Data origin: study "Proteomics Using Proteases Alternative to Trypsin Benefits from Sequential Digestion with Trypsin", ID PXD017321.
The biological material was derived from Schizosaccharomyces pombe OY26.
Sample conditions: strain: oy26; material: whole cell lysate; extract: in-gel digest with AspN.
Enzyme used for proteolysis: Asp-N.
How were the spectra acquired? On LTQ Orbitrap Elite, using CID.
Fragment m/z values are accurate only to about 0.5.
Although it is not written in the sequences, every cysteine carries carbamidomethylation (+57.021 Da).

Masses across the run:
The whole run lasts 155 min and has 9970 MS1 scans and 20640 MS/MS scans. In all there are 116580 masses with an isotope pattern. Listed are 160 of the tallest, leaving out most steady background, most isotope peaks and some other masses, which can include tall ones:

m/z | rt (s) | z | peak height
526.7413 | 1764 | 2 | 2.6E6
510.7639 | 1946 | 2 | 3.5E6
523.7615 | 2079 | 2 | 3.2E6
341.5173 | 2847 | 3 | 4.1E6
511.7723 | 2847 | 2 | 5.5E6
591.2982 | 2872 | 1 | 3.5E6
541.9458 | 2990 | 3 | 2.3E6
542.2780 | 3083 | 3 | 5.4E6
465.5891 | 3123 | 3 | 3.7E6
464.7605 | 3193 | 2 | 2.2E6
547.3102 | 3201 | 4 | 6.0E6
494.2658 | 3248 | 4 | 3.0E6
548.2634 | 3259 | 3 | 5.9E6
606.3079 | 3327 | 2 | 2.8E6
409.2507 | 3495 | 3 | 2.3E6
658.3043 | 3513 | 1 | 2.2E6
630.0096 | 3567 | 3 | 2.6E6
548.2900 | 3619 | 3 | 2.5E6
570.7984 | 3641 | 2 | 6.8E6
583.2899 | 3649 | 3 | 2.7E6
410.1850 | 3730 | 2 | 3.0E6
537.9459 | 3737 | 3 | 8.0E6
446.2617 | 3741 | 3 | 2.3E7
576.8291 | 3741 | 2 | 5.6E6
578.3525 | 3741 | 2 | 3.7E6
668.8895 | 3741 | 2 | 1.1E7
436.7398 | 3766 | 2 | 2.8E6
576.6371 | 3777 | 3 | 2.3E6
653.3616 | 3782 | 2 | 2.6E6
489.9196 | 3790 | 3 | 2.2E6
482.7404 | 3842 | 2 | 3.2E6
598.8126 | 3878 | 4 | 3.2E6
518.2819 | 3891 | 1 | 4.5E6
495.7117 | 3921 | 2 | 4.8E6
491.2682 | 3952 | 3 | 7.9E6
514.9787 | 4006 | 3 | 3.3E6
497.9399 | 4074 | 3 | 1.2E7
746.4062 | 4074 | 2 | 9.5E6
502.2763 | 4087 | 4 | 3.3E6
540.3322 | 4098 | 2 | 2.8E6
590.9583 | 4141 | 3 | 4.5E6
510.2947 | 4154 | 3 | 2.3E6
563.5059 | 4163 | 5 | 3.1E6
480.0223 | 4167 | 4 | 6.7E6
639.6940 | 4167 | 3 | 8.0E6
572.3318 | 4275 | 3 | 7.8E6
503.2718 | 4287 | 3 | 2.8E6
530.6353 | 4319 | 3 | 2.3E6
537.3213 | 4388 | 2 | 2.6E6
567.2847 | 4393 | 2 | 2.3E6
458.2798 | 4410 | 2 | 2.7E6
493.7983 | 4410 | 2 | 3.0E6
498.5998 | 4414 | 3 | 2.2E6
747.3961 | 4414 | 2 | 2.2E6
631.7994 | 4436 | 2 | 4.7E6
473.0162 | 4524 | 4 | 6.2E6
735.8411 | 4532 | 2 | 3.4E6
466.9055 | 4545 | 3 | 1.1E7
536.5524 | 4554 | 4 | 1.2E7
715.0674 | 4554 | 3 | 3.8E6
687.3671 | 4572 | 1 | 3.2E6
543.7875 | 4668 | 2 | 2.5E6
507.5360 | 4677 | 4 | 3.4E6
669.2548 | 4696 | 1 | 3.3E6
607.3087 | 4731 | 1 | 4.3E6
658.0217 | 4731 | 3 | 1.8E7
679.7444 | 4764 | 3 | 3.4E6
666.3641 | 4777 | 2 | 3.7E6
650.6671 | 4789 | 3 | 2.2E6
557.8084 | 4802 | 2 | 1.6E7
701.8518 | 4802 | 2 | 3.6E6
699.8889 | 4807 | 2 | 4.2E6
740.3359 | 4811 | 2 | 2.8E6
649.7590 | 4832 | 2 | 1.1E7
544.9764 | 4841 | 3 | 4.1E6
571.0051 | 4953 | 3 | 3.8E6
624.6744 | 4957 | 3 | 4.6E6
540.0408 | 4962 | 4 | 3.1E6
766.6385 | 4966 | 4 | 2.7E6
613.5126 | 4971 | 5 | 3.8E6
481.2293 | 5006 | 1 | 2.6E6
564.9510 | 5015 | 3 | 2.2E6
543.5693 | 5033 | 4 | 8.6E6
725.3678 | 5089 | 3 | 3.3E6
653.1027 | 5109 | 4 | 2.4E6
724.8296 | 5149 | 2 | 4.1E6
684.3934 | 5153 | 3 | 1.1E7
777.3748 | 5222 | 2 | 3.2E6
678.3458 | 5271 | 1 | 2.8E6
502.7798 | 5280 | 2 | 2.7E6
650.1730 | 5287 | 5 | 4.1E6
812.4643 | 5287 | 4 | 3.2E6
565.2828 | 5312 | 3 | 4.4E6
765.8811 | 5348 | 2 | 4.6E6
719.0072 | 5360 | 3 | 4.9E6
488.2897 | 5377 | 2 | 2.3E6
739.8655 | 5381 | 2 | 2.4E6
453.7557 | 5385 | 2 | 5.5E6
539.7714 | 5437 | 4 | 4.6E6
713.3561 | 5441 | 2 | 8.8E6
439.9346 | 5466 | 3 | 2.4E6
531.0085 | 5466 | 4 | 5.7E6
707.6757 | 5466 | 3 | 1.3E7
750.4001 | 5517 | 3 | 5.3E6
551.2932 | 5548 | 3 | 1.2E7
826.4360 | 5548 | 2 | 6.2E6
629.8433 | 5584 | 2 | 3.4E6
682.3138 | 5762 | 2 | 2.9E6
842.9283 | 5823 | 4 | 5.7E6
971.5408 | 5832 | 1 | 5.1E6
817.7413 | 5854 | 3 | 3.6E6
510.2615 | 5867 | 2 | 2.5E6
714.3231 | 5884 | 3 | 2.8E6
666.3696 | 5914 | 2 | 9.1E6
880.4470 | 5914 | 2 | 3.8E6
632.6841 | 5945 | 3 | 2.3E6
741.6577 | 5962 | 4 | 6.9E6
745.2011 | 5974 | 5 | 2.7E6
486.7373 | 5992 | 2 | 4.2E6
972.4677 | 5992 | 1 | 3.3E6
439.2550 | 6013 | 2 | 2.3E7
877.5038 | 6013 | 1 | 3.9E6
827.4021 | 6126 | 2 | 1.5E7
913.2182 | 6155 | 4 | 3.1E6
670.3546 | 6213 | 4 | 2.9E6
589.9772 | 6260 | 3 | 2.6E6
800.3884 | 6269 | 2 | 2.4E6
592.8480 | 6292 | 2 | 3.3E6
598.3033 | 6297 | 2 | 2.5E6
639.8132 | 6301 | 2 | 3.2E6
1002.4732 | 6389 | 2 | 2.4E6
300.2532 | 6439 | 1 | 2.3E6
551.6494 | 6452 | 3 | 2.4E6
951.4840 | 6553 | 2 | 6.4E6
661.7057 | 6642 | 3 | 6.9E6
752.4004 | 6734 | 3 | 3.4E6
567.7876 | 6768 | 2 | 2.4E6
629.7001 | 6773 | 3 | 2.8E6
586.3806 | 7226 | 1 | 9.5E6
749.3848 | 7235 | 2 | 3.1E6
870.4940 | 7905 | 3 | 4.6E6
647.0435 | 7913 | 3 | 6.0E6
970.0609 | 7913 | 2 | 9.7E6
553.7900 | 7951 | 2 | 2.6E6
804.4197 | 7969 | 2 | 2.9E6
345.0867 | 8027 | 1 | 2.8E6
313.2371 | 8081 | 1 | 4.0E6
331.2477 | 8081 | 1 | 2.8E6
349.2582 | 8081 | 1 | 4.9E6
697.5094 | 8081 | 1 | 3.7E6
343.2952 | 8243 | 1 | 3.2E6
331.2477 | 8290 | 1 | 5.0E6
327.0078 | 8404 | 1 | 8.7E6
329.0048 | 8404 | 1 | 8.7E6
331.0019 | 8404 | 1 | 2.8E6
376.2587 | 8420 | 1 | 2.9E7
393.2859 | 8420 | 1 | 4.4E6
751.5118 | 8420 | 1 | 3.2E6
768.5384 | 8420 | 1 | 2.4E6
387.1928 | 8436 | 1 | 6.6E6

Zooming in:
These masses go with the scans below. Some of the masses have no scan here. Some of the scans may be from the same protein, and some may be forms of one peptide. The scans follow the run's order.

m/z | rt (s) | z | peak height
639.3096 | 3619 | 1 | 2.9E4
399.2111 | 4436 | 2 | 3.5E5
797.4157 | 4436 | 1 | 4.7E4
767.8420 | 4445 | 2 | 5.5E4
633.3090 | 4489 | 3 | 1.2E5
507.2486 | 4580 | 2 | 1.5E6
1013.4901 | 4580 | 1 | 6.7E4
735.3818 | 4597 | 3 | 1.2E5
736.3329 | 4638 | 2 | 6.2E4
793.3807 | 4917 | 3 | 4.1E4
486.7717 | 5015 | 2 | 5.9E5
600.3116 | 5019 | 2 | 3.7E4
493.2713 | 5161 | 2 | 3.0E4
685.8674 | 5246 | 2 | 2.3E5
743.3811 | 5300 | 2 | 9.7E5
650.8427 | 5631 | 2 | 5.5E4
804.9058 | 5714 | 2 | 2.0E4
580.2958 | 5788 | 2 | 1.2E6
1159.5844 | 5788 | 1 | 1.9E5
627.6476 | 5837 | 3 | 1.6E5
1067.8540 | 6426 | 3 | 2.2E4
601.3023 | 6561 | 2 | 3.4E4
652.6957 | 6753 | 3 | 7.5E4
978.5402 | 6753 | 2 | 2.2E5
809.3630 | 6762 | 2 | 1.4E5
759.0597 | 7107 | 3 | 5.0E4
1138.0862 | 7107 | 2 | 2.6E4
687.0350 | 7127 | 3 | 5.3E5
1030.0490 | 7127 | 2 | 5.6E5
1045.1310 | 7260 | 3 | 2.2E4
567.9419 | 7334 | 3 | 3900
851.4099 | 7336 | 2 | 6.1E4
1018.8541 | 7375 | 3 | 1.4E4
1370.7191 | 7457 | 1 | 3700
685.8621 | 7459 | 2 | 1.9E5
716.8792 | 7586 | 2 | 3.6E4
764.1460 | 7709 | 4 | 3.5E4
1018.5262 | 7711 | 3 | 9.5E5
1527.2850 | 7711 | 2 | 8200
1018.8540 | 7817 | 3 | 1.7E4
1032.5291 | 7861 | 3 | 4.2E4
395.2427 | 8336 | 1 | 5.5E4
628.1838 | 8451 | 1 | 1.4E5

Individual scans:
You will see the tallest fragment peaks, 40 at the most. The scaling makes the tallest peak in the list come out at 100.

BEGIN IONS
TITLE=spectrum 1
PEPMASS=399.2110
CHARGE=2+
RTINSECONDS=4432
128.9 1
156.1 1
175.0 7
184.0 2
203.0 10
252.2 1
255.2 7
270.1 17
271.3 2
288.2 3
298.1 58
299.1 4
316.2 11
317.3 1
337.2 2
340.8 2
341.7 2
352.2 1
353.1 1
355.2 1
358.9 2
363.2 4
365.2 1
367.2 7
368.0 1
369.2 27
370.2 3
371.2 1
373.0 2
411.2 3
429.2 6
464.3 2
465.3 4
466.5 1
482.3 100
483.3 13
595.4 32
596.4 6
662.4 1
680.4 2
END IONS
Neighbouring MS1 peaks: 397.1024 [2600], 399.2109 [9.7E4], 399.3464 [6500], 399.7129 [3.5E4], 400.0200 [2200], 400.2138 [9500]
Best hit: DSILNHV [firm, 99%]
Source protein: Small ribosomal subunit protein uS2B (rps002, Q9P546) (or a close relative)
Peaks accounted for:
- a2, 175.0
- b2, 203.0
- y2, 255.2
- a3, 288.2
- b3-H2O or y5++, 298.1
- b3, 316.2
- y3, 369.2
- y3 iso1, 370.2
- b4-H2O, 411.2
- b4, 429.2
- y4-NH3, 465.3
- y4, 482.3
- y4 iso1, 483.3
- y5, 595.4
- y5 iso1, 596.4
- b6, 680.4

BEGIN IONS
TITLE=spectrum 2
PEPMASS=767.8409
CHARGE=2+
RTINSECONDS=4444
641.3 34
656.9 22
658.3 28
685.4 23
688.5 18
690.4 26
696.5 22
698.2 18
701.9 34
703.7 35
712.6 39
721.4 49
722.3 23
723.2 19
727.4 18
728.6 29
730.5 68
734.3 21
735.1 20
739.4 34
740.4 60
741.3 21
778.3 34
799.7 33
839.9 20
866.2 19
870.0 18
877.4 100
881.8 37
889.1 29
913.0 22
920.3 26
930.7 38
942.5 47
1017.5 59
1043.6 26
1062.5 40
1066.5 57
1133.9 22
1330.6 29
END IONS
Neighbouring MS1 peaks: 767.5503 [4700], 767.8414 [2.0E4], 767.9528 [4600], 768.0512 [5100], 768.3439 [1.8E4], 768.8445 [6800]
Best hit: DNATAGQVGQTTWEG [firm, 99%]
Source protein: Small ribosomal subunit protein uS2B (rps002, Q9P546)
Peaks accounted for:
- b7-NH3, 641.3
- b7, 658.3
- y6, 721.4
- y6 iso1, 722.3
- b8-H2O, 739.4
- b8-NH3, 740.4
- b8-NH3 iso1, 741.3
- y7, 778.3
- y8, 877.4
- b10, 942.5
- b11, 1043.6
- y10, 1062.5
- b13, 1330.6

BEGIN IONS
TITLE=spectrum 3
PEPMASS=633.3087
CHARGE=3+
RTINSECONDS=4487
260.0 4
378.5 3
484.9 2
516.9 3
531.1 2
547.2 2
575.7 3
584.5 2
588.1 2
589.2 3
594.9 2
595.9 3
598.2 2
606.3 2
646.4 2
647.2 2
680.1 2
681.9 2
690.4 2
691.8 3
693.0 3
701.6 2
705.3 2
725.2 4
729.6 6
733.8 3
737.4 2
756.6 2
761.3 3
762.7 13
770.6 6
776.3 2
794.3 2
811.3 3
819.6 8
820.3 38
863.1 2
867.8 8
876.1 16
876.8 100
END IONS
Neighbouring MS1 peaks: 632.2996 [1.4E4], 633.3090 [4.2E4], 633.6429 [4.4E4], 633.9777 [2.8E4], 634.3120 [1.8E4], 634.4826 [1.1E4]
Best hit: DKWTKGEGGYGISCVIQ [good, 90%]
Source protein: Probable oxygen-dependent coproporphyrinogen-III oxidase (hem13, Q9UTE2)
Peaks accounted for:
- y2, 260.0
- b14++, 770.6
- b15++, 820.3
- b16++, 876.8

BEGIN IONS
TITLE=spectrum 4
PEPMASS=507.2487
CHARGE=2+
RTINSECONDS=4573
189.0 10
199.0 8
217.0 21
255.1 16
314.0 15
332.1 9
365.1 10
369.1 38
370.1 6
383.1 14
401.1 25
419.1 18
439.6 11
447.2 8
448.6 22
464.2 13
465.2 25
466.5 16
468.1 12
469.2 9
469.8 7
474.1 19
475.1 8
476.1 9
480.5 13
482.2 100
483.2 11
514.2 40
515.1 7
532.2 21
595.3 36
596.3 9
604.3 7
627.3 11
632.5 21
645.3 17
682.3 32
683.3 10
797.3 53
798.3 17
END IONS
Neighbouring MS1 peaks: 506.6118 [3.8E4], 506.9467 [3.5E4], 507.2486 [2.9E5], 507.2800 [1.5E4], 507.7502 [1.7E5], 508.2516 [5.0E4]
Against scan 1, the neutral mass is about 216.08 Da heavier. Recurring here: that scan's y2, y3, y4 and y5. Moved by the same mass: scan 1's b2 to 419.1 (b4 here), b3 to 532.2 (b5 here), b4 to 645.3 (b6 here).
Best hit: DTDSILNHV [firm, 99%]
Source protein: Small ribosomal subunit protein uS2B (rps002, Q9P546) (or a close relative)
Peaks accounted for:
- a2, 189.0
- b2-H2O, 199.0
- b2, 217.0
- y2, 255.1
- b3-H2O, 314.0
- b3, 332.1
- y3, 369.1
- y3 iso1, 370.1
- b4-H2O, 401.1
- b4, 419.1
- y4-NH3, 465.2
- y4, 482.2
- y4 iso1, 483.2
- b5-H2O, 514.2
- b5-H2O iso1, 515.1
- b5, 532.2
- y5, 595.3
- y5 iso1, 596.3
- b6-H2O, 627.3
- b6, 645.3
- y6, 682.3
- y6 iso1, 683.3
- y7, 797.3
- y7 iso1, 798.3

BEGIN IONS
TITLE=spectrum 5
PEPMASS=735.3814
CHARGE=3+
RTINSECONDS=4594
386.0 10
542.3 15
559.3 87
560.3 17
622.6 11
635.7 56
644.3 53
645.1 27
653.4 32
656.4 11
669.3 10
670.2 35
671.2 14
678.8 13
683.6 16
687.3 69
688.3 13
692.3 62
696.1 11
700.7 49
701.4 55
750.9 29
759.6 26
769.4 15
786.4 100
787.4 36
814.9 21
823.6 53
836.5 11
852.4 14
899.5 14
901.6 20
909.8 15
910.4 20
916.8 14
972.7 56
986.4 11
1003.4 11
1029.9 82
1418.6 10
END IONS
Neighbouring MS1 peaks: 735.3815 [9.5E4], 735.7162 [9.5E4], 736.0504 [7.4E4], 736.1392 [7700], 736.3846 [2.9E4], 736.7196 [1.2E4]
Best hit: DGNVFEKGGVNTSIVQGKLNQ [firm, 99%]
Source protein: Probable oxygen-dependent coproporphyrinogen-III oxidase (hem13, Q9UTE2)
Peaks accounted for:
- b4, 386.0
- y5-NH3, 542.3
- y5, 559.3
- y5 iso1, 560.3
- b6-H2O or b13-H2O++, 644.3
- b13++, 653.4
- y6-H2O, 669.3
- y6, 687.3
- y6 iso1, 688.3
- b15++, 759.6
- y7-NH3, 769.4
- y7, 786.4
- y7 iso1, 787.4
- b16-NH3++ or b16-H2O++, 814.9
- b16++, 823.6
- y16++, 836.5
- b17++, 852.4
- y8, 899.5
- y17++, 910.4
- b19++, 972.7
- y9, 986.4
- b10, 1003.4
- b20++, 1029.9
- b14, 1418.6

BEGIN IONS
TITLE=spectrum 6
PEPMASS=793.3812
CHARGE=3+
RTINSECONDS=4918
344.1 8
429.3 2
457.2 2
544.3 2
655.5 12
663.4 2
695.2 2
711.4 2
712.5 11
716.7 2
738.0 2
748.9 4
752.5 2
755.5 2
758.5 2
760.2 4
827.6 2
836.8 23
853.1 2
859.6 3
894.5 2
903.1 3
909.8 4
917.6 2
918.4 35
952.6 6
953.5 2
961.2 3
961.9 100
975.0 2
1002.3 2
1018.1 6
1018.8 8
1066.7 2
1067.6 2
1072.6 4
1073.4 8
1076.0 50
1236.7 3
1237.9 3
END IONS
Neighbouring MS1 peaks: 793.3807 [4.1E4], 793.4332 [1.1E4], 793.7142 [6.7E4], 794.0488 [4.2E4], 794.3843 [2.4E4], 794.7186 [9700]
Best hit: DIDISYTFNPREPNREPVSE [firm, 99%]
Source protein: Protein arginine N-methyltransferase 1 (rmt1, Q9URX7)
Peaks accounted for:
- b3, 344.1
- b4, 457.2
- b5, 544.3
- y11++, 655.5
- y12++, 712.5
- y14++, 836.8
- y15++, 918.4
- y16++, 961.9
- y17++, 1018.1
- b18++, 1072.6
- y18++, 1076.0

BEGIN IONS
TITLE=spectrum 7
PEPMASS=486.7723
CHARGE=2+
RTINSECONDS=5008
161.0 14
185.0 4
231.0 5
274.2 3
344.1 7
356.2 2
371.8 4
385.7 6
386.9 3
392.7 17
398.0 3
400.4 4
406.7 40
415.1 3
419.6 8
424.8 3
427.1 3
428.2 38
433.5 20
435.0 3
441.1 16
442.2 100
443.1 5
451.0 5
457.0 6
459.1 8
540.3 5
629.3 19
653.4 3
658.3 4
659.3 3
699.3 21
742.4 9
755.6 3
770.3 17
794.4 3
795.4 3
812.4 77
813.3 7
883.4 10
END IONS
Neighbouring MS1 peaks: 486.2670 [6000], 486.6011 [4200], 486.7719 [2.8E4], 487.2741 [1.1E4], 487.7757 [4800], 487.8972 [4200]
Best hit: DDIKNLLAA [firm, 99%]
Source protein: Small ribosomal subunit protein uS2B (rps002, Q9P546)
Peaks accounted for:
- y2, 161.0
- b2, 231.0
- y3, 274.2
- b3, 344.1
- y7++, 371.8
- b7++, 406.7
- b8++, 442.2
- y6, 629.3
- b6, 699.3
- y7, 742.4
- b7-H2O, 794.4
- b7-NH3, 795.4
- b7, 812.4
- b7 iso1, 813.3
- b8, 883.4

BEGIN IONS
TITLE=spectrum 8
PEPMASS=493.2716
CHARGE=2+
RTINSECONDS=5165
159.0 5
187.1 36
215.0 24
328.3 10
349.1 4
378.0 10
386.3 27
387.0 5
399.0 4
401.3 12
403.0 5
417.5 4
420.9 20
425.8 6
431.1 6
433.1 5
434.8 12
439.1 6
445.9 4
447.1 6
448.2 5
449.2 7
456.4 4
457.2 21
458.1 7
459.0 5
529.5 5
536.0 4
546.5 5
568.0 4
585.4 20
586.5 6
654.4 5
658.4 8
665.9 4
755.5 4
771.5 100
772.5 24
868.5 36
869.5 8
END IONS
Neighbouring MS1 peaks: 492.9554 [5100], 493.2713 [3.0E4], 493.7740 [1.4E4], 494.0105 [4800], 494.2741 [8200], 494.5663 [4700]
Best hit: DVWKEPLV [firm, 99%]
Source protein: Protein arginine N-methyltransferase 1 (rmt1, Q9URX7)
Peaks accounted for:
- W immonium, 159.0
- a2, 187.1
- b2, 215.0
- y3, 328.3
- y6++, 386.3
- b3, 401.3
- b7++, 434.8
- y4, 457.2
- y4 iso1, 458.1
- y5, 585.4
- y5 iso1, 586.5
- b5, 658.4
- b6, 755.5
- y6, 771.5
- y6 iso1, 772.5
- b7, 868.5
- b7 iso1, 869.5

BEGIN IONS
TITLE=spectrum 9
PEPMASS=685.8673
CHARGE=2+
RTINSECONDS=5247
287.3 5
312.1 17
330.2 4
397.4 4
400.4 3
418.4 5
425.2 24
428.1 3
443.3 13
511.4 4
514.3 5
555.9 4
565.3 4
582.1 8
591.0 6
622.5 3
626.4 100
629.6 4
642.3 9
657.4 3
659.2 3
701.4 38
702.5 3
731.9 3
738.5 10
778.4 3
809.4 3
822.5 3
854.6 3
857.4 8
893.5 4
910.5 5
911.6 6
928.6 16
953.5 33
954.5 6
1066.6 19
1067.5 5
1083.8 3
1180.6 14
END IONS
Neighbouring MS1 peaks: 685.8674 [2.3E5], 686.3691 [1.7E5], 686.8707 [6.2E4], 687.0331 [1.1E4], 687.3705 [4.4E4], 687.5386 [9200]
Best hit: (+42.01)-AESIARPSVLNAT [firm, 99%]
Source protein: Small ribosomal subunit protein uS2B (rps002, Q9P546)
Peaks accounted for:
- b3-H2O, 312.1
- b3, 330.2
- b4-H2O, 425.2
- b4, 443.3
- b5, 514.3
- b12++, 626.4
- y12++, 629.6
- a6, 642.3
- y7, 701.4
- y7 iso1, 702.5
- b8, 854.6
- y8, 857.4
- y9-H2O, 910.5
- y9, 928.6
- b9, 953.5
- b9 iso1, 954.5
- b10, 1066.6
- b10 iso1, 1067.5
- b11, 1180.6

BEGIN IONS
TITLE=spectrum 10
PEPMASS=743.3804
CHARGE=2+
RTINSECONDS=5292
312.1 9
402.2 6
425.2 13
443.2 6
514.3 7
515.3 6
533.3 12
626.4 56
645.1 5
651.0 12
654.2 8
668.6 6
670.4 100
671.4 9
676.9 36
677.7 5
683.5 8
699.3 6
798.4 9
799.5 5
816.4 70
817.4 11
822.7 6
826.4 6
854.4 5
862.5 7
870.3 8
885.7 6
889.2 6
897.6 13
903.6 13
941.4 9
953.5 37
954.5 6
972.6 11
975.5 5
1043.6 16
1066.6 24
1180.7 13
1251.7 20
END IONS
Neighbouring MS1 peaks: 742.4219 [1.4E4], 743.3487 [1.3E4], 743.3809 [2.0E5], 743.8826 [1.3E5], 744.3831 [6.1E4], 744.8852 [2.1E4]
Against scan 9, this peptide measures about 115.03 Da heavier. Recurring here: that scan's b4, b5, b8, b9, b10, b11 and b12++. Moved by the same mass: that scan's y7 to 816.4 (y8 here), y8 to 972.6 (y9 here), y9 to 1043.6 (y10 here).
Best hit: (+42.01)-AESIARPSVLNATD [firm, 99%]
Source protein: Small ribosomal subunit protein uS2B (rps002, Q9P546)
Peaks accounted for:
- b3-H2O, 312.1
- y4-H2O, 402.2
- b4-H2O, 425.2
- b4, 443.2
- b5, 514.3
- y5, 533.3
- b12++, 626.4
- b6, 670.4
- b6 iso1, 671.4
- b13++, 676.9
- y8-H2O, 798.4
- y8, 816.4
- y8 iso1, 817.4
- a8, 826.4
- b8, 854.4
- b9, 953.5
- y9, 972.6
- y10, 1043.6
- b10, 1066.6
- b11, 1180.7
- b12, 1251.7

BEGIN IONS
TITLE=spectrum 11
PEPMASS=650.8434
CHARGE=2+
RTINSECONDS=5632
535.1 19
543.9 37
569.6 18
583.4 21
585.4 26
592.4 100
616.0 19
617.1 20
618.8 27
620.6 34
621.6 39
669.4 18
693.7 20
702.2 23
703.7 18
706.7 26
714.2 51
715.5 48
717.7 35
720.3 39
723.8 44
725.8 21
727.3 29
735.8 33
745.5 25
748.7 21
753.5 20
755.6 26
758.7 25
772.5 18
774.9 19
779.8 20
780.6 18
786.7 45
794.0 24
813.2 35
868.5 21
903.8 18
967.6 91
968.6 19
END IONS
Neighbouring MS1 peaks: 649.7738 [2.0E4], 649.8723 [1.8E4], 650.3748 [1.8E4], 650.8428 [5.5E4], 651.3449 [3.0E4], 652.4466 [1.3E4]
Compared with scan 8, this peptide measures about 315.14 Da heavier. The peaks in common include that scan's b6 and b7. Shifted by that mass, divided by the ion's charge: that scan's y4 to 772.5 (y7 here), y6++ to 543.9 (y9++ here).
Best hit: DVWKEPLVDTV [firm, 98%]
Source protein: Protein arginine N-methyltransferase 1 (rmt1, Q9URX7)
Peaks accounted for:
- y9++, 543.9
- b6, 755.6
- y7, 772.5
- b7, 868.5
- b8, 967.6
- b8 iso1, 968.6

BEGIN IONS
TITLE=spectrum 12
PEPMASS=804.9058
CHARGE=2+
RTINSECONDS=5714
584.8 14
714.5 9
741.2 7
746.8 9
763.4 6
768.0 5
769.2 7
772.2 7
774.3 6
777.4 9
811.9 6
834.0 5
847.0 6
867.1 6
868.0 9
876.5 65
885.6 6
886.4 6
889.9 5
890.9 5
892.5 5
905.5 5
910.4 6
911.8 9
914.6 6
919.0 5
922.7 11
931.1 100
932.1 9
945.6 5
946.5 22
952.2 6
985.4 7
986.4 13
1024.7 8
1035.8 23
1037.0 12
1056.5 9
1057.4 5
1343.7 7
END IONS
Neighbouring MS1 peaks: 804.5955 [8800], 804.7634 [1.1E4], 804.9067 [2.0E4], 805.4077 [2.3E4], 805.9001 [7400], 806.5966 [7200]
Best hit: DLLIHPNQGELLSC [tentative, 60%] / other [tentative, 40%]
Source protein: Target of rapamycin complex subunit wat1 (pop3, O74184), if the peptide is right
Peaks accounted for:
- b8-NH3, 914.6
- b12, 1343.7

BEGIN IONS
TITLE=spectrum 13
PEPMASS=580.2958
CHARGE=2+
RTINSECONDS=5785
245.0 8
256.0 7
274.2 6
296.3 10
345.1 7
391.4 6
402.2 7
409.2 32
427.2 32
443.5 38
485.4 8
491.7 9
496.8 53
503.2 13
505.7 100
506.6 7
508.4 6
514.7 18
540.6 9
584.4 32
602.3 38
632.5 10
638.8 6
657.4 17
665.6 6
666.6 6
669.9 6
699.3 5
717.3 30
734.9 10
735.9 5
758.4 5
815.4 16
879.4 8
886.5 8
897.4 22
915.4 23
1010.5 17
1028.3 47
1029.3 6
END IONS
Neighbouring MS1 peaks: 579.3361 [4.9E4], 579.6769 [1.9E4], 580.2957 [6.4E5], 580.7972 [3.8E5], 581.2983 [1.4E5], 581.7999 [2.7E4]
Best hit: DSAAGTVDPTIL [firm, 99%]
Source protein: Small ribosomal subunit protein uS2B (rps002, Q9P546)
Peaks accounted for:
- y2, 245.0
- b3-H2O, 256.0
- b3, 274.2
- b4, 345.1
- b5, 402.2
- y4, 443.5
- b6, 503.2
- b7, 602.3
- y6, 657.4
- b8-H2O, 699.3
- b8, 717.3
- y7, 758.4
- y8, 815.4
- y9, 886.5
- b10-H2O, 897.4
- b10, 915.4
- b11-H2O, 1010.5
- b11, 1028.3
- b11 iso1, 1029.3

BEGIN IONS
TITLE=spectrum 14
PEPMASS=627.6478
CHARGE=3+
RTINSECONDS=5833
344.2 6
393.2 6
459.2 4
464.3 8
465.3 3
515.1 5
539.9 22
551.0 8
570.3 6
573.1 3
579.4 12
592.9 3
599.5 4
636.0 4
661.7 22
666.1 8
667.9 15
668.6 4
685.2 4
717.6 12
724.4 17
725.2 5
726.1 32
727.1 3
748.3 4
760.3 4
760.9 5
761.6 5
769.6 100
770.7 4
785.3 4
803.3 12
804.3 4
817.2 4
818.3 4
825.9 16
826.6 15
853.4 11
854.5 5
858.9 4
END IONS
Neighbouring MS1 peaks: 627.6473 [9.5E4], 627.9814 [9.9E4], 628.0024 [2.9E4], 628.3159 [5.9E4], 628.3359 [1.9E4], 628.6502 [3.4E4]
Best hit: DDLSEKDPQELFAFVK [firm, 99%]
Source protein: Probable oxygen-dependent coproporphyrinogen-III oxidase (hem13, Q9UTE2)
Peaks accounted for:
- b3, 344.2
- y3, 393.2
- y4, 464.3
- y4 iso1, 465.3
- y9++, 539.9
- y14+++, 551.0
- b10++, 579.4
- y11++, 661.7
- y6, 724.4
- y12++, 726.1
- y13++, 769.6
- b7-H2O, 785.3
- b7, 803.3
- b7 iso1, 804.3
- y14++, 825.9
- y7, 853.4
- y7 iso1, 854.5

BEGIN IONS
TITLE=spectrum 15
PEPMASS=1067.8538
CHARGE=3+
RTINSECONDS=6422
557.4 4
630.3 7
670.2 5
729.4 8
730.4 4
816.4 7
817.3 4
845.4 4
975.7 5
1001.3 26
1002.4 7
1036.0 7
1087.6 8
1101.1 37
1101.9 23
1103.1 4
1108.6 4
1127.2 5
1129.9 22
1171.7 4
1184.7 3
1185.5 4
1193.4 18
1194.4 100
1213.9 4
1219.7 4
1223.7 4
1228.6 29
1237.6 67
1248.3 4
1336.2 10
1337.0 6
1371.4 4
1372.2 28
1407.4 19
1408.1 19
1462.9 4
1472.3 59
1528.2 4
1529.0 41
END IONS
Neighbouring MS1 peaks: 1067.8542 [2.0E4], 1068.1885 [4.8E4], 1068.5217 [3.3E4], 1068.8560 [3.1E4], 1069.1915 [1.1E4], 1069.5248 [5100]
Best hit: DRDQDGNITSNELGVVMRSLGQSPTAAELQ [good, 90%]
Source protein: Calmodulin (cam1, P05933)
Peaks accounted for:
- b5, 630.3
- b6-NH3, 670.2
- y7, 729.4
- y7 iso1, 730.4
- y8, 816.4
- y8 iso1, 817.3
- y10 or b18++, 1001.3
- b20++, 1101.1
- b21++, 1129.9
- b22++, 1193.4
- b23++, 1237.6
- b25++, 1336.2
- b27++, 1407.4
- b28-H2O++, 1462.9
- b29++, 1528.2

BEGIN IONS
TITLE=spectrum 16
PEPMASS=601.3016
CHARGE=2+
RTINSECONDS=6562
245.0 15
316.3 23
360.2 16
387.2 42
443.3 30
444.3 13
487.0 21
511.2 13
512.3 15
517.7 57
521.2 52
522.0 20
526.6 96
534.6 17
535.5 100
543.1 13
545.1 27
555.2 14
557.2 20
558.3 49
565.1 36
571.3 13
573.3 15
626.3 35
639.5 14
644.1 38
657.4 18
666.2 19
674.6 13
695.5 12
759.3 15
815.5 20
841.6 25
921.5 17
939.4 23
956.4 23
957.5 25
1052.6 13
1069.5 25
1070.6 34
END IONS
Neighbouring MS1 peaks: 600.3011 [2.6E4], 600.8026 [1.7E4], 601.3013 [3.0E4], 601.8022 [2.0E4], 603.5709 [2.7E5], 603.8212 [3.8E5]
Relative to scan 13, the neutral mass is about 42.01 Da heavier. Shared peaks include that scan's y4, y6 and y8. Shifted by that mass: scan 13's b3 to 316.3, b4 to 387.2, b6 to 545.1, b7 to 644.1, b8 to 759.3.
Best hit: (+42.01)-DSAAGTVDPTIL [fair, 65%] / other [speculative, 35%]
Source protein: Small ribosomal subunit protein uS2B (rps002, Q9P546), if the peptide is right
Peaks accounted for:
- b2 or y2, 245.0
- b3, 316.3
- b4, 387.2
- y4, 443.3
- b6, 545.1
- y5, 558.3
- b7-H2O, 626.3
- b7, 644.1
- y6, 657.4
- b8, 759.3
- y8, 815.5
- b10-H2O, 939.4
- y10 or b10, 957.5
- b11-H2O, 1052.6
- b11, 1070.6

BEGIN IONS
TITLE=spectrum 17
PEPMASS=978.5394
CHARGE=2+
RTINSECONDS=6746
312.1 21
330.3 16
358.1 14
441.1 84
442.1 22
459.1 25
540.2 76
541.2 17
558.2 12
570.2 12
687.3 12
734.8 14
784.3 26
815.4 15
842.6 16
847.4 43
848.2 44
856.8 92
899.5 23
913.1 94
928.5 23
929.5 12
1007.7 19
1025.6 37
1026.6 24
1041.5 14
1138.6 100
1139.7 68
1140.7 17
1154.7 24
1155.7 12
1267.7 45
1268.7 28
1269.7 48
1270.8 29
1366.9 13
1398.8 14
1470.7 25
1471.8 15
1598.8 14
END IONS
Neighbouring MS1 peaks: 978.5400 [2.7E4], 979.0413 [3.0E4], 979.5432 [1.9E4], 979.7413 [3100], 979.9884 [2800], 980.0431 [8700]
Best hit: (+42.01)-SDITVEPIGKQMEKLIL [firm, 99%]
Source protein: Probable oxygen-dependent coproporphyrinogen-III oxidase (hem13, Q9UTE2)
Peaks accounted for:
- a3, 330.3
- b3 or y3, 358.1
- b4-H2O, 441.1
- b4-H2O iso1, 442.1
- b4, 459.1
- b5-H2O, 540.2
- b5-H2O iso1, 541.2
- b5, 558.2
- b6, 687.3
- b7, 784.3
- y15++ or b15++, 856.8
- b16++, 913.1
- y9-H2O, 1041.5
- y10-H2O, 1154.7
- y10-H2O iso1, 1155.7
- y11, 1269.7
- y11 iso1, 1270.8
- y12, 1398.8
- b13, 1470.7
- b13 iso1, 1471.8
- y14 or b14, 1598.8

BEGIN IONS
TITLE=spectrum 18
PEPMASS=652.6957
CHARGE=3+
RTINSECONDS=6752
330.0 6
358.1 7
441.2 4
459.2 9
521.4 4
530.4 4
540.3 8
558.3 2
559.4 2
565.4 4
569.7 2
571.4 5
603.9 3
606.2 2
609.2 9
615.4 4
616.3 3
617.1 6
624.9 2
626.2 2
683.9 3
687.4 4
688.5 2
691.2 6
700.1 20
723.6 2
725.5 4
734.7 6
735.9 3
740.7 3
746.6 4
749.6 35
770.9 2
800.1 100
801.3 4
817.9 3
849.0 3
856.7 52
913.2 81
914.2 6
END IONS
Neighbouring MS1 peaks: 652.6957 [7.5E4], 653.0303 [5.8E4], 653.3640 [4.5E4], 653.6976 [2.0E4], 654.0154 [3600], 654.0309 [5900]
Same neutral mass as scan 17, at another charge and at about the same time. Recurring here: that scan's b4, b5, b6 and b16++.
Best hit: (+42.01)-SDITVEPIGKQMEKLIL [firm, 99%]
Source protein: Probable oxygen-dependent coproporphyrinogen-III oxidase (hem13, Q9UTE2)
Peaks accounted for:
- b3, 358.1
- b4-H2O, 441.2
- b4, 459.2
- b5-H2O, 540.3
- b5, 558.3
- b16+++, 609.2
- y5, 615.4
- b6, 687.4
- b6 iso1, 688.5
- y12++, 700.1
- y6, 746.6
- y13++, 749.6
- y14++ or b14++, 800.1
- y15++ or b15++, 856.7
- b16++, 913.2

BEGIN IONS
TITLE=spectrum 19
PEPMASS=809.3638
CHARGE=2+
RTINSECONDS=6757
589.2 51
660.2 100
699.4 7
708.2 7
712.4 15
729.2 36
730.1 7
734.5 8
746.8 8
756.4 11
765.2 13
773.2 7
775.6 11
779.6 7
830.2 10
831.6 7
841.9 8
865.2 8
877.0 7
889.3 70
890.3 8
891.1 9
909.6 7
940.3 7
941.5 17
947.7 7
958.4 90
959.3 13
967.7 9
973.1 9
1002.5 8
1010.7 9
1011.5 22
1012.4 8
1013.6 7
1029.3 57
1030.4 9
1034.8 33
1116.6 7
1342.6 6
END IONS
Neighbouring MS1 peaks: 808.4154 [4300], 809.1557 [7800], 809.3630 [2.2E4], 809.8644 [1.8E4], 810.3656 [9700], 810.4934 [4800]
Best hit: DAEWNITGAAPSEWA [firm, 99%]
Source protein: Small ribosomal subunit protein uS2B (rps002, Q9P546)
Peaks accounted for:
- y5, 589.2
- y6, 660.2
- b6-NH3, 712.4
- b6, 729.2
- b6 iso1, 730.1
- b7, 830.2
- y9, 889.3
- y9 iso1, 890.3
- b9-H2O, 940.3
- b9, 958.4
- b9 iso1, 959.3
- y10, 1002.5
- b10-H2O, 1011.5
- b10, 1029.3
- b10 iso1, 1030.4
- b13, 1342.6

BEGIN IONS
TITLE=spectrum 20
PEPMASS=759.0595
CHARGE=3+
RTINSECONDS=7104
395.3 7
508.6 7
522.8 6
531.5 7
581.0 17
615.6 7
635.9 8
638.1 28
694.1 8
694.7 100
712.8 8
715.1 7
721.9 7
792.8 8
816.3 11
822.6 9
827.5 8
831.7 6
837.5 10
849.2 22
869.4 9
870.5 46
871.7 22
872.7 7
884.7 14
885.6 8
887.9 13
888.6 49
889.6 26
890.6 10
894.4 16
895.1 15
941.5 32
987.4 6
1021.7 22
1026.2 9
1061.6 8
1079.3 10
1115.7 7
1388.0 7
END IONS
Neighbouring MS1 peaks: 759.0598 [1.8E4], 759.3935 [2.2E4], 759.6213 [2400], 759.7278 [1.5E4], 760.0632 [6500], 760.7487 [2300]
Best hit: DAQAIKEASFVNIPVIALCDT [good, 90%]
Source protein: Small ribosomal subunit protein uS2B (rps002, Q9P546) (or a close relative)
Peaks accounted for:
- y3, 395.3
- b10++, 531.5
- b11++, 581.0
- b12++, 638.1
- b13++, 694.7
- b15++, 792.8
- b8, 827.5
- b16++, 849.2
- y8-H2O, 870.5
- y8-H2O iso1, 871.7
- b17++, 884.7
- y8, 888.6
- y8 iso1, 889.6
- b18++, 941.5
- b10, 1061.6
- y10, 1115.7

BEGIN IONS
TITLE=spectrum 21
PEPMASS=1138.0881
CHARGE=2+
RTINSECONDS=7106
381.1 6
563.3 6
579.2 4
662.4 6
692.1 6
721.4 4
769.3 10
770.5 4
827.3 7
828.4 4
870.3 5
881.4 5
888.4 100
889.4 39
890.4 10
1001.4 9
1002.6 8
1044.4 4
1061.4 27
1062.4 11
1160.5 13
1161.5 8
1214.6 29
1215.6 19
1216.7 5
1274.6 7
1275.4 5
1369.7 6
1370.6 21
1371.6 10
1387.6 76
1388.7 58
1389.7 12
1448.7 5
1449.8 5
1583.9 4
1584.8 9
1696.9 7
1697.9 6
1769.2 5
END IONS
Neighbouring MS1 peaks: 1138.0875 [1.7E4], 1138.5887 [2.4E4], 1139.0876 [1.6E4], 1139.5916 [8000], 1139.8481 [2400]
Same neutral mass as scan 20, in a different charge state and at about the same time. The peaks in common include scan 20's b8, b10 and y8.
Best hit: DAQAIKEASFVNIPVIALCDT [good, 90%]
Source protein: Small ribosomal subunit protein uS2B (rps002, Q9P546) (or a close relative)
Peaks accounted for:
- y5, 579.2
- y6, 692.1
- b8, 827.3
- b8 iso1, 828.4
- y8-H2O, 870.3
- y8, 888.4
- y8 iso1, 889.4
- y9, 1001.4
- b10-NH3, 1044.4
- b10, 1061.4
- b10 iso1, 1062.4
- b11, 1160.5
- b11 iso1, 1161.5
- y11, 1214.6
- y11 iso1, 1215.6
- b12, 1274.6
- b12 iso1, 1275.4
- b13-H2O, 1369.7
- b13-NH3, 1370.6
- b13-NH3 iso1, 1371.6
- b13, 1387.6
- b13 iso1, 1388.7
- y13, 1448.7
- y13 iso1, 1449.8
- b15, 1583.9
- b16, 1696.9
- b16 iso1, 1697.9

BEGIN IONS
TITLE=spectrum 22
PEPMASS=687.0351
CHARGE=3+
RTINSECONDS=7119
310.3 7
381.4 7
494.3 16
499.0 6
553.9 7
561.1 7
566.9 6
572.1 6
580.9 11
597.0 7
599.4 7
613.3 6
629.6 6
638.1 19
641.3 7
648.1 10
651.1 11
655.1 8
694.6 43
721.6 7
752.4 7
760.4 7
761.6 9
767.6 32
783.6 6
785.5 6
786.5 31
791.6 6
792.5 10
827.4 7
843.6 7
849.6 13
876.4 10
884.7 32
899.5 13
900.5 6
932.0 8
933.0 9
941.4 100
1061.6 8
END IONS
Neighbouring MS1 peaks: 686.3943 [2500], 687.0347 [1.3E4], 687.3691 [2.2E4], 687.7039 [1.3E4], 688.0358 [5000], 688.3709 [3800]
Compared with scan 20, this peptide measures about 216.07 Da lighter. Shared peaks include that scan's b8, b10, b11++, b12++, b13++, b15++, b17++ and b18++. Moved by the same mass: scan 20's y10 to 899.5 (y8 here).
Best hit: DAQAIKEASFVNIPVIALC [firm, 99%]
Source protein: Small ribosomal subunit protein uS2B (rps002, Q9P546) (or a close relative)
Peaks accounted for:
- b11++, 580.9
- a6, 599.4
- b12++, 638.1
- b13++, 694.6
- y7-H2O, 767.6
- b15-H2O++, 783.6
- y7, 785.5
- b15++, 792.5
- b8, 827.4
- b17++, 884.7
- y8, 899.5
- y8 iso1, 900.5
- b18-H2O++, 932.0
- b18++, 941.4
- b10, 1061.6

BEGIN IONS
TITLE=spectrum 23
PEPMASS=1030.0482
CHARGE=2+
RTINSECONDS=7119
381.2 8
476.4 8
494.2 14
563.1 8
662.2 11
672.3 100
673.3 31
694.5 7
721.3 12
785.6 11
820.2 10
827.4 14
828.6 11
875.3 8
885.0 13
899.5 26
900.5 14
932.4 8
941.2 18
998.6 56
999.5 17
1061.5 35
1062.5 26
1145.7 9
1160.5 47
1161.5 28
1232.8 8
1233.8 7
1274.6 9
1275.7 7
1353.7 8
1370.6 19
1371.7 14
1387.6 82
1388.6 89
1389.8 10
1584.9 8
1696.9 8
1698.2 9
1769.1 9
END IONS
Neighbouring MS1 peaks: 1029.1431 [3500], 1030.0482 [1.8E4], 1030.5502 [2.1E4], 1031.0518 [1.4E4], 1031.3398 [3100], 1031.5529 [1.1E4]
The same neutral mass as scan 22, at another charge and at about the same time. The peaks in common include scan 22's b8, b10, b13++, b18++ and y8.
Best hit: DAQAIKEASFVNIPVIALC [firm, 99%]
Source protein: Small ribosomal subunit protein uS2B (rps002, Q9P546) (or a close relative)
Peaks accounted for:
- y4, 476.4
- y6, 672.3
- y6 iso1, 673.3
- b13++, 694.5
- b8, 827.4
- y8, 899.5
- y8 iso1, 900.5
- b18++, 941.2
- y9, 998.6
- y9 iso1, 999.5
- b10, 1061.5
- b10 iso1, 1062.5
- y10, 1145.7
- b11, 1160.5
- b11 iso1, 1161.5
- y11, 1232.8
- y11 iso1, 1233.8
- b12, 1274.6
- b12 iso1, 1275.7
- b13-NH3, 1370.6
- b13-NH3 iso1, 1371.7
- b13, 1387.6
- b13 iso1, 1388.6
- b16, 1696.9

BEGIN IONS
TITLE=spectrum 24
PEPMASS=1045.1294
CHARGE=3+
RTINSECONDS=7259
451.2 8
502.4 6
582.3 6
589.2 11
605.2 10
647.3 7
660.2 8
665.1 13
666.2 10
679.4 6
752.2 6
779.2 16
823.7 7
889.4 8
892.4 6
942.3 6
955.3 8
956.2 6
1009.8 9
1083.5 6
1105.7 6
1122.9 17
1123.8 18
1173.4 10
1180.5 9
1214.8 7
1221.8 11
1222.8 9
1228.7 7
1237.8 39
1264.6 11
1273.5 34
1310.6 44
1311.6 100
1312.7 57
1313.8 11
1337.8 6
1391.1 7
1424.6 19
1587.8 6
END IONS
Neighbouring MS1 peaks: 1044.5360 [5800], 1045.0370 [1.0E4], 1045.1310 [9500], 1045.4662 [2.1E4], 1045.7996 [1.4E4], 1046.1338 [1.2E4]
Compared with scan 19, the neutral mass is about 1515.65 Da heavier. The peaks in common include that scan's y5, y6 and y9.
Best hit: DNATAGQVGQTTWEGDAEWNITGAAPSEWA [tentative, 60%] / other [tentative, 40%]
Source protein: Small ribosomal subunit protein uS2B (rps002, Q9P546), if the peptide is right
Peaks accounted for:
- y5, 589.2
- y6, 660.2
- y9, 889.4
- b10, 942.3
- b19++, 1009.8
- b21++, 1122.9
- b22++, 1173.4
- b24-H2O++, 1228.7
- b24++, 1237.8
- b25++, 1273.5

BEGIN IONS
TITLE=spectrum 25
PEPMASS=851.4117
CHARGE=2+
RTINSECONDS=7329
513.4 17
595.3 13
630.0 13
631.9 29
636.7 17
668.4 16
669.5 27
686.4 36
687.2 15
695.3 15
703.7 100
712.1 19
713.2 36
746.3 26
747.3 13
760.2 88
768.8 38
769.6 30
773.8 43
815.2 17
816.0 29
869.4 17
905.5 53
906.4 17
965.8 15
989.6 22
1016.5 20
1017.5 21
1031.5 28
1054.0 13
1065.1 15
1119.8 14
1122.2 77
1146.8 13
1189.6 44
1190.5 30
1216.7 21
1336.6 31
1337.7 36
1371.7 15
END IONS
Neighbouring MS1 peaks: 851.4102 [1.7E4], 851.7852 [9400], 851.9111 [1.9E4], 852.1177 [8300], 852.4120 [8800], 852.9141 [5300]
Best hit: DEQIAEFREAFSLF [firm, 99%]
Source protein: Calmodulin (cam1, P05933)
Peaks accounted for:
- y4, 513.4
- b10++, 595.3
- b6-H2O, 668.4
- b6, 686.4
- b6 iso1, 687.2
- y6-H2O, 695.3
- y6, 713.2
- y7, 869.4
- b8, 989.6
- y8, 1016.5
- b10, 1189.6
- b10 iso1, 1190.5
- y10, 1216.7
- b11, 1336.6

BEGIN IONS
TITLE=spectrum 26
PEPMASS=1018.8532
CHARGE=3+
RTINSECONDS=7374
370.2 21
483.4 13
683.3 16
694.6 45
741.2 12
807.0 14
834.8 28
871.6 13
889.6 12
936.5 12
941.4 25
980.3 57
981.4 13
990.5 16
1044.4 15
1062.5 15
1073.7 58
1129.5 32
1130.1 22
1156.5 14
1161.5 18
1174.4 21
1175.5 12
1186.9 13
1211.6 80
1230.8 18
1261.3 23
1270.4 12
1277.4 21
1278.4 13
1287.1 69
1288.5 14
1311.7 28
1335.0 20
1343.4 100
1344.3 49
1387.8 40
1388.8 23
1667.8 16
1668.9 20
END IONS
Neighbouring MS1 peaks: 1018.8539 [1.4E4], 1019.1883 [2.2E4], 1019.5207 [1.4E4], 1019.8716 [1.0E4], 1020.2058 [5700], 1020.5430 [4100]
Relative to scan 20, this peptide measures about 779.38 Da heavier. The peaks in common include scan 20's b13++ and b18++. Shifted by that mass: that scan's y3 to 1174.4 (y10 here), y8 to 1667.8 (y15 here).
Best hit: DAQAIKEASFVNIPVIALCDTDSILN(+0.98)HV [fair, 75%] / other [speculative, 25%]
Source protein: Small ribosomal subunit protein uS2B (rps002, Q9P546) (or a close relative), if the peptide is right
Peaks accounted for:
- y3, 370.2
- y4, 483.4
- y6, 683.3
- b13++, 694.6
- y15++, 834.8
- b18++, 941.4
- b27+++ or y27+++, 980.3
- b10-NH3, 1044.4
- y19-NH3++ or y19-H2O++, 1062.5
- b21++, 1129.5
- y10-H2O, 1156.5
- y10, 1174.4
- y10 iso1, 1175.5
- b22++, 1186.9
- y11-NH3 or y23-NH3++, 1270.4
- b24++, 1287.1
- b25++, 1343.4
- b13, 1387.8
- b13 iso1, 1388.8
- y15, 1667.8

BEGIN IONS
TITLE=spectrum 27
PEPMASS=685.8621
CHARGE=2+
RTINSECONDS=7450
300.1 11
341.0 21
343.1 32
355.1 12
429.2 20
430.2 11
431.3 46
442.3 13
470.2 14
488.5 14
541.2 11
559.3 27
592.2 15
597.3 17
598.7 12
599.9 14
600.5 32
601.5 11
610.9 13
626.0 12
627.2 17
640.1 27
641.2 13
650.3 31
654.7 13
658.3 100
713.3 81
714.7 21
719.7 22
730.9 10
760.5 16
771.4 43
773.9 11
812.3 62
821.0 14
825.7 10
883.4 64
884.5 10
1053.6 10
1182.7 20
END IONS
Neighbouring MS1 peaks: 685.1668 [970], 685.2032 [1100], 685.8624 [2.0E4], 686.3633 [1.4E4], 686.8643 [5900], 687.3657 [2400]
Best hit: DVQQEIVAGLEAV [firm, 99%]
Source protein: Probable oxygen-dependent coproporphyrinogen-III oxidase (hem13, Q9UTE2)
Peaks accounted for:
- y3-H2O, 300.1
- b3, 343.1
- y4, 431.3
- y5-H2O, 470.2
- y6-H2O, 541.2
- y6, 559.3
- b5, 600.5
- b5 iso1, 601.5
- y7, 658.3
- b6, 713.3
- y8, 771.4
- b7, 812.3
- b8, 883.4
- b8 iso1, 884.5
- b10, 1053.6
- b11, 1182.7

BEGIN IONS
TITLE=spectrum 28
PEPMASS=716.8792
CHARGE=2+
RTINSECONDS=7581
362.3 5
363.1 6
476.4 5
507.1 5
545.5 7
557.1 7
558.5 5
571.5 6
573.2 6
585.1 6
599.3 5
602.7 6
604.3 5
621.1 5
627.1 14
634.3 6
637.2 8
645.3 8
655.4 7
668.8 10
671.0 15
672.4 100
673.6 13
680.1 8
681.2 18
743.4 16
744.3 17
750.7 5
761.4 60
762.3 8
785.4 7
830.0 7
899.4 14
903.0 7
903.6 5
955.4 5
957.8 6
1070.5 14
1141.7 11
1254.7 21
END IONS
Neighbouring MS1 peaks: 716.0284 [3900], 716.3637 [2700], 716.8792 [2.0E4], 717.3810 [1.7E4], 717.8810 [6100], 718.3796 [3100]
Compared with scan 23, this peptide measures about 626.34 Da lighter. The peaks in common include scan 23's y4, y6 and y8. Moved by the same mass: scan 23's b13 to 761.4 (b7 here), b16 to 1070.5 (b10 here).
Best hit: EASFVNIPVIALC [firm, 99%]
Source protein: Small ribosomal subunit protein uS2B (rps002, Q9P546) (or a close relative)
Peaks accounted for:
- y3, 363.1
- y4, 476.4
- y6, 672.4
- b7-H2O, 743.4
- b7-NH3, 744.3
- b7, 761.4
- b7 iso1, 762.3
- y7, 785.4
- y8, 899.4
- b10, 1070.5
- b11, 1141.7
- b12, 1254.7

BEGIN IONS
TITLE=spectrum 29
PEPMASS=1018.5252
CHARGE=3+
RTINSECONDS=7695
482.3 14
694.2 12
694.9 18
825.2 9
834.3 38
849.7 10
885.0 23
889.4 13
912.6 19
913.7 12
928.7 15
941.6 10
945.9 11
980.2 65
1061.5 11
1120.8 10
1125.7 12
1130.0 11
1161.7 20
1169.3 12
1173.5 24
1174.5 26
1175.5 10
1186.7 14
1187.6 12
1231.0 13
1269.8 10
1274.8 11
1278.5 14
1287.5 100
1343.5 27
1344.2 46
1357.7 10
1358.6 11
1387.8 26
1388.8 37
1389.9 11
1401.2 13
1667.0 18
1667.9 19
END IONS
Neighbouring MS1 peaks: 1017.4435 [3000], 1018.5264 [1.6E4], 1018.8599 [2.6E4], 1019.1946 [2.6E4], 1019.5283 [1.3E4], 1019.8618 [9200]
Against scan 21, this peptide measures about 778.39 Da heavier. Shared peaks include that scan's b10, b12 and b13. Shifted by that mass: scan 21's y5 to 1357.7 (y12 here), y8 to 1667.0 (y15 here).
Best hit: DAQAIKEASFVNIPVIALCDTDSILNHV [good, 90%]
Source protein: Small ribosomal subunit protein uS2B (rps002, Q9P546) (or a close relative)
Peaks accounted for:
- y4, 482.3
- y15-H2O++, 825.2
- y15++, 834.3
- b10, 1061.5
- y10, 1173.5
- b22++, 1186.7
- b12, 1274.8
- y23++, 1278.5
- b25++, 1343.5
- y12, 1357.7
- b13, 1387.8
- y15, 1667.0
- y15 iso1, 1667.9

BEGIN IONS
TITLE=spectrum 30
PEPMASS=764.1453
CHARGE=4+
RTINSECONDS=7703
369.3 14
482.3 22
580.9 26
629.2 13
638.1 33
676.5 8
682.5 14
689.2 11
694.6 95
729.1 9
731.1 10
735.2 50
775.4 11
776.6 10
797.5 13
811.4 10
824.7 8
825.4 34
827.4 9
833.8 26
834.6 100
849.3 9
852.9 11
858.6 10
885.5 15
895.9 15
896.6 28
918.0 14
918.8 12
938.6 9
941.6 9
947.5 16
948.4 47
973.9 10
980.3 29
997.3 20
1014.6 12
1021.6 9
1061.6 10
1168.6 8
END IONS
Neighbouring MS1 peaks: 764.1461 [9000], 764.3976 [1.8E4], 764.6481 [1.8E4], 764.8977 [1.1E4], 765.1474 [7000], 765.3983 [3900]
Against scan 20, this peptide measures about 778.40 Da heavier. Recurring here: scan 20's b8, b10, b11++, b12++, b13++ and b16++.
Best hit: DAQAIKEASFVNIPVIALCDTDSILNHV [good, 90%]
Source protein: Small ribosomal subunit protein uS2B (rps002, Q9P546) (or a close relative)
Peaks accounted for:
- y3, 369.3
- y4, 482.3
- b11++, 580.9
- b12++, 638.1
- y6, 682.5
- b13++, 694.6
- y7, 797.5
- b8, 827.4
- b16++, 849.3
- b9-H2O, 896.6
- y17++, 947.5
- y18++, 997.3
- b10, 1061.6

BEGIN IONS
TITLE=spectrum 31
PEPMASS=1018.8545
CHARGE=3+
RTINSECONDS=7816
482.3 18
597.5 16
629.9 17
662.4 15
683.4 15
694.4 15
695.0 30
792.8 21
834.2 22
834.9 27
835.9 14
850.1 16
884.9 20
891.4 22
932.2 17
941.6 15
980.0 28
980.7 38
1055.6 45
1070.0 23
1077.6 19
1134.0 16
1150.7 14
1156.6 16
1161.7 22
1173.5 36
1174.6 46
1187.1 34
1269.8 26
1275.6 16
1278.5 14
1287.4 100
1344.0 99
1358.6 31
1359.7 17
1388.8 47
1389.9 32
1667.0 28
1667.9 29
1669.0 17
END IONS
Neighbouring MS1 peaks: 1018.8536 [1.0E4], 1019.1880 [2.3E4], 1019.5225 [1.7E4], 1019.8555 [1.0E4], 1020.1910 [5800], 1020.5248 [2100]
Best hit: DAQ(+0.98)AIKEASFVNIPVIALCDTDSILNHV [tentative, 50%] / DAQAIKEASFVN(+0.98)IPVIALCDTDSILNHV [speculative, 20%] / other [speculative, 30%]
These differ only in where the modification sits.
Source protein: Small ribosomal subunit protein uS2B (rps002, Q9P546) (or a close relative), if the peptide is right
Peaks accounted for (best match):
- y4, 482.3
- b13++, 695.0
- b15++, 792.8
- y15++, 834.2
- b18++, 941.6
- b27+++, 980.0
- y27+++, 980.7
- y10-NH3, 1156.6
- b11, 1161.7
- y10, 1173.5
- b22++, 1187.1
- b12, 1275.6
- y23++ or b24-H2O++, 1278.5
- b24++, 1287.4
- b25++, 1344.0
- b13, 1388.8
- b13 iso1, 1389.9
- y15, 1667.0
- y15 iso1, 1667.9

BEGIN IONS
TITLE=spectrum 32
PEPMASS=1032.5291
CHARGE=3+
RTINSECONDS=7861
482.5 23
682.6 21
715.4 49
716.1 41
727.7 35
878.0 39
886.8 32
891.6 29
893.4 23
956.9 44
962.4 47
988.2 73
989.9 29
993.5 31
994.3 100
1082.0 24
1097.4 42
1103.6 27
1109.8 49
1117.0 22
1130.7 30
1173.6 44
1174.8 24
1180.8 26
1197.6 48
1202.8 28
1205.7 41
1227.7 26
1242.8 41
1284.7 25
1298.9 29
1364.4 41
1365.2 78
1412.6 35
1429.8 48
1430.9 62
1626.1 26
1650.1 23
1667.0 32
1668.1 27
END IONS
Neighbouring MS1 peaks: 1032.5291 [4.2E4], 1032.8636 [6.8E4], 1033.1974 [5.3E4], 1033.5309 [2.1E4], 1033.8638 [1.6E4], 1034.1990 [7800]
Best hit: (+42.01)-DAQAIKEASFVNIPVIALCDTDSILNHV [speculative, 30%] / other [fair, 70%]
Source protein: Small ribosomal subunit protein uS2B (rps002, Q9P546) (or a close relative), if the peptide is right
Peaks accounted for:
- y4, 482.5
- y6, 682.6
- b13++, 715.4
- y26+++, 956.9
- b18++, 962.4
- b10, 1103.6
- y10, 1173.6
- b11, 1202.8
- b24-H2O++, 1298.9
- b25++, 1364.4
- b13, 1429.8
- b15, 1626.1
- y15, 1667.0
- y15 iso1, 1668.1

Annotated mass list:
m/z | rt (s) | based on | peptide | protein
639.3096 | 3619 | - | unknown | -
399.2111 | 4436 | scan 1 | DSILNHV | rps002 (or a close relative)
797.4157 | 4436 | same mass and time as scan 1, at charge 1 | DSILNHV | rps002 (or a close relative)
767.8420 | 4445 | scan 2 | DNATAGQVGQTTWEG | rps002
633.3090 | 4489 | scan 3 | DKWTKGEGGYGISCVIQ | hem13
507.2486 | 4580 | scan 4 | DTDSILNHV | rps002 (or a close relative)
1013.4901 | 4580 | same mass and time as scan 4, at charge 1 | DTDSILNHV | rps002 (or a close relative)
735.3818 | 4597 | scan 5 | DGNVFEKGGVNTSIVQGKLNQ | hem13
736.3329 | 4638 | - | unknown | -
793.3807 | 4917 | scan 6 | DIDISYTFNPREPNREPVSE | rmt1
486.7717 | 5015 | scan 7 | DDIKNLLAA | rps002
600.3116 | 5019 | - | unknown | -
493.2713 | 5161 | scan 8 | DVWKEPLV | rmt1
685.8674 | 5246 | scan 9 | (+42.01)-AESIARPSVLNAT | rps002
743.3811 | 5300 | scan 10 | (+42.01)-AESIARPSVLNATD | rps002
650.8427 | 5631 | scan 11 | DVWKEPLVDTV | rmt1
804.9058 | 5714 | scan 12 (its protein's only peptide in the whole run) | DLLIHPNQGELLSC (uncertain) | pop3, if the peptide is right (rests on one peptide)
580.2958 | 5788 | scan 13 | DSAAGTVDPTIL | rps002
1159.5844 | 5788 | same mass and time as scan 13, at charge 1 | DSAAGTVDPTIL | rps002
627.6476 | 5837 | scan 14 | DDLSEKDPQELFAFVK | hem13
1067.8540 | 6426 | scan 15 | DRDQDGNITSNELGVVMRSLGQSPTAAELQ | cam1
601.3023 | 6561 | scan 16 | (+42.01)-DSAAGTVDPTIL (uncertain) | rps002, if the peptide is right
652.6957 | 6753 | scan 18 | (+42.01)-SDITVEPIGKQMEKLIL | hem13
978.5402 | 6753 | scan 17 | (+42.01)-SDITVEPIGKQMEKLIL | hem13
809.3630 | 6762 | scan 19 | DAEWNITGAAPSEWA | rps002
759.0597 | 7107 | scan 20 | DAQAIKEASFVNIPVIALCDT | rps002 (or a close relative)
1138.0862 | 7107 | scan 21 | DAQAIKEASFVNIPVIALCDT | rps002 (or a close relative)
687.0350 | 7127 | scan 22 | DAQAIKEASFVNIPVIALC | rps002 (or a close relative)
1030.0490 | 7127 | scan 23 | DAQAIKEASFVNIPVIALC | rps002 (or a close relative)
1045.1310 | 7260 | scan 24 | DNATAGQVGQTTWEGDAEWNITGAAPSEWA (uncertain) | rps002, if the peptide is right
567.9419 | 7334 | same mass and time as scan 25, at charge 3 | DEQIAEFREAFSLF | cam1
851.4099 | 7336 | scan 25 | DEQIAEFREAFSLF | cam1
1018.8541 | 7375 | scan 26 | DAQAIKEASFVNIPVIALCDTDSILN(+0.98)HV (uncertain) | rps002 (or a close relative), if the peptide is right
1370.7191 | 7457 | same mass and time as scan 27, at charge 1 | DVQQEIVAGLEAV | hem13
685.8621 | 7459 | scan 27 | DVQQEIVAGLEAV | hem13
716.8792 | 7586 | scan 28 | EASFVNIPVIALC | rps002 (or a close relative)
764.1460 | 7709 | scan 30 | DAQAIKEASFVNIPVIALCDTDSILNHV | rps002 (or a close relative)
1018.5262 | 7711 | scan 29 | DAQAIKEASFVNIPVIALCDTDSILNHV | rps002 (or a close relative)
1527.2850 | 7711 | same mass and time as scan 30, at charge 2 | DAQAIKEASFVNIPVIALCDTDSILNHV | rps002 (or a close relative)
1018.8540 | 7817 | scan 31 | DAQ(+0.98)AIKEASFVNIPVIALCDTDSILNHV (only a guess) | rps002 (or a close relative), if the peptide is right
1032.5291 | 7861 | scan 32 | (+42.01)-DAQAIKEASFVNIPVIALCDTDSILNHV (only a guess) | rps002 (or a close relative), if the peptide is right
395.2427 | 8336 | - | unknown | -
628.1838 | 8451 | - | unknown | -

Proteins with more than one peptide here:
- Scans 1, 2, 4, 7, 9, 10, 13, 19, 20, 21, 22, 23, 28, 29 and 30: 12 peptides of Small ribosomal subunit protein uS2B (rps002, Q9P546). These scans cover residues 2-24, 133-160 and 246-287 of its 287 residues. 6 of the peptides could also come from a close relative. Scans 16, 24, 26, 31 and 32 may belong here too.
- Scans 3, 5, 14, 17, 18 and 27: 5 peptides of Probable oxygen-dependent coproporphyrinogen-III oxidase (hem13, Q9UTE2). These scans cover residues 2-31, 39-76 and 200-215 of its 312 residues.
- Scans 6, 8 and 11: 3 peptides of Protein arginine N-methyltransferase 1 (rmt1, Q9URX7). These scans cover residues 196-206 and 314-333 of its 340 residues.
- Scans 15 and 25: 2 peptides of Calmodulin (cam1, P05933). These scans cover residues 8-51 of its 150 residues.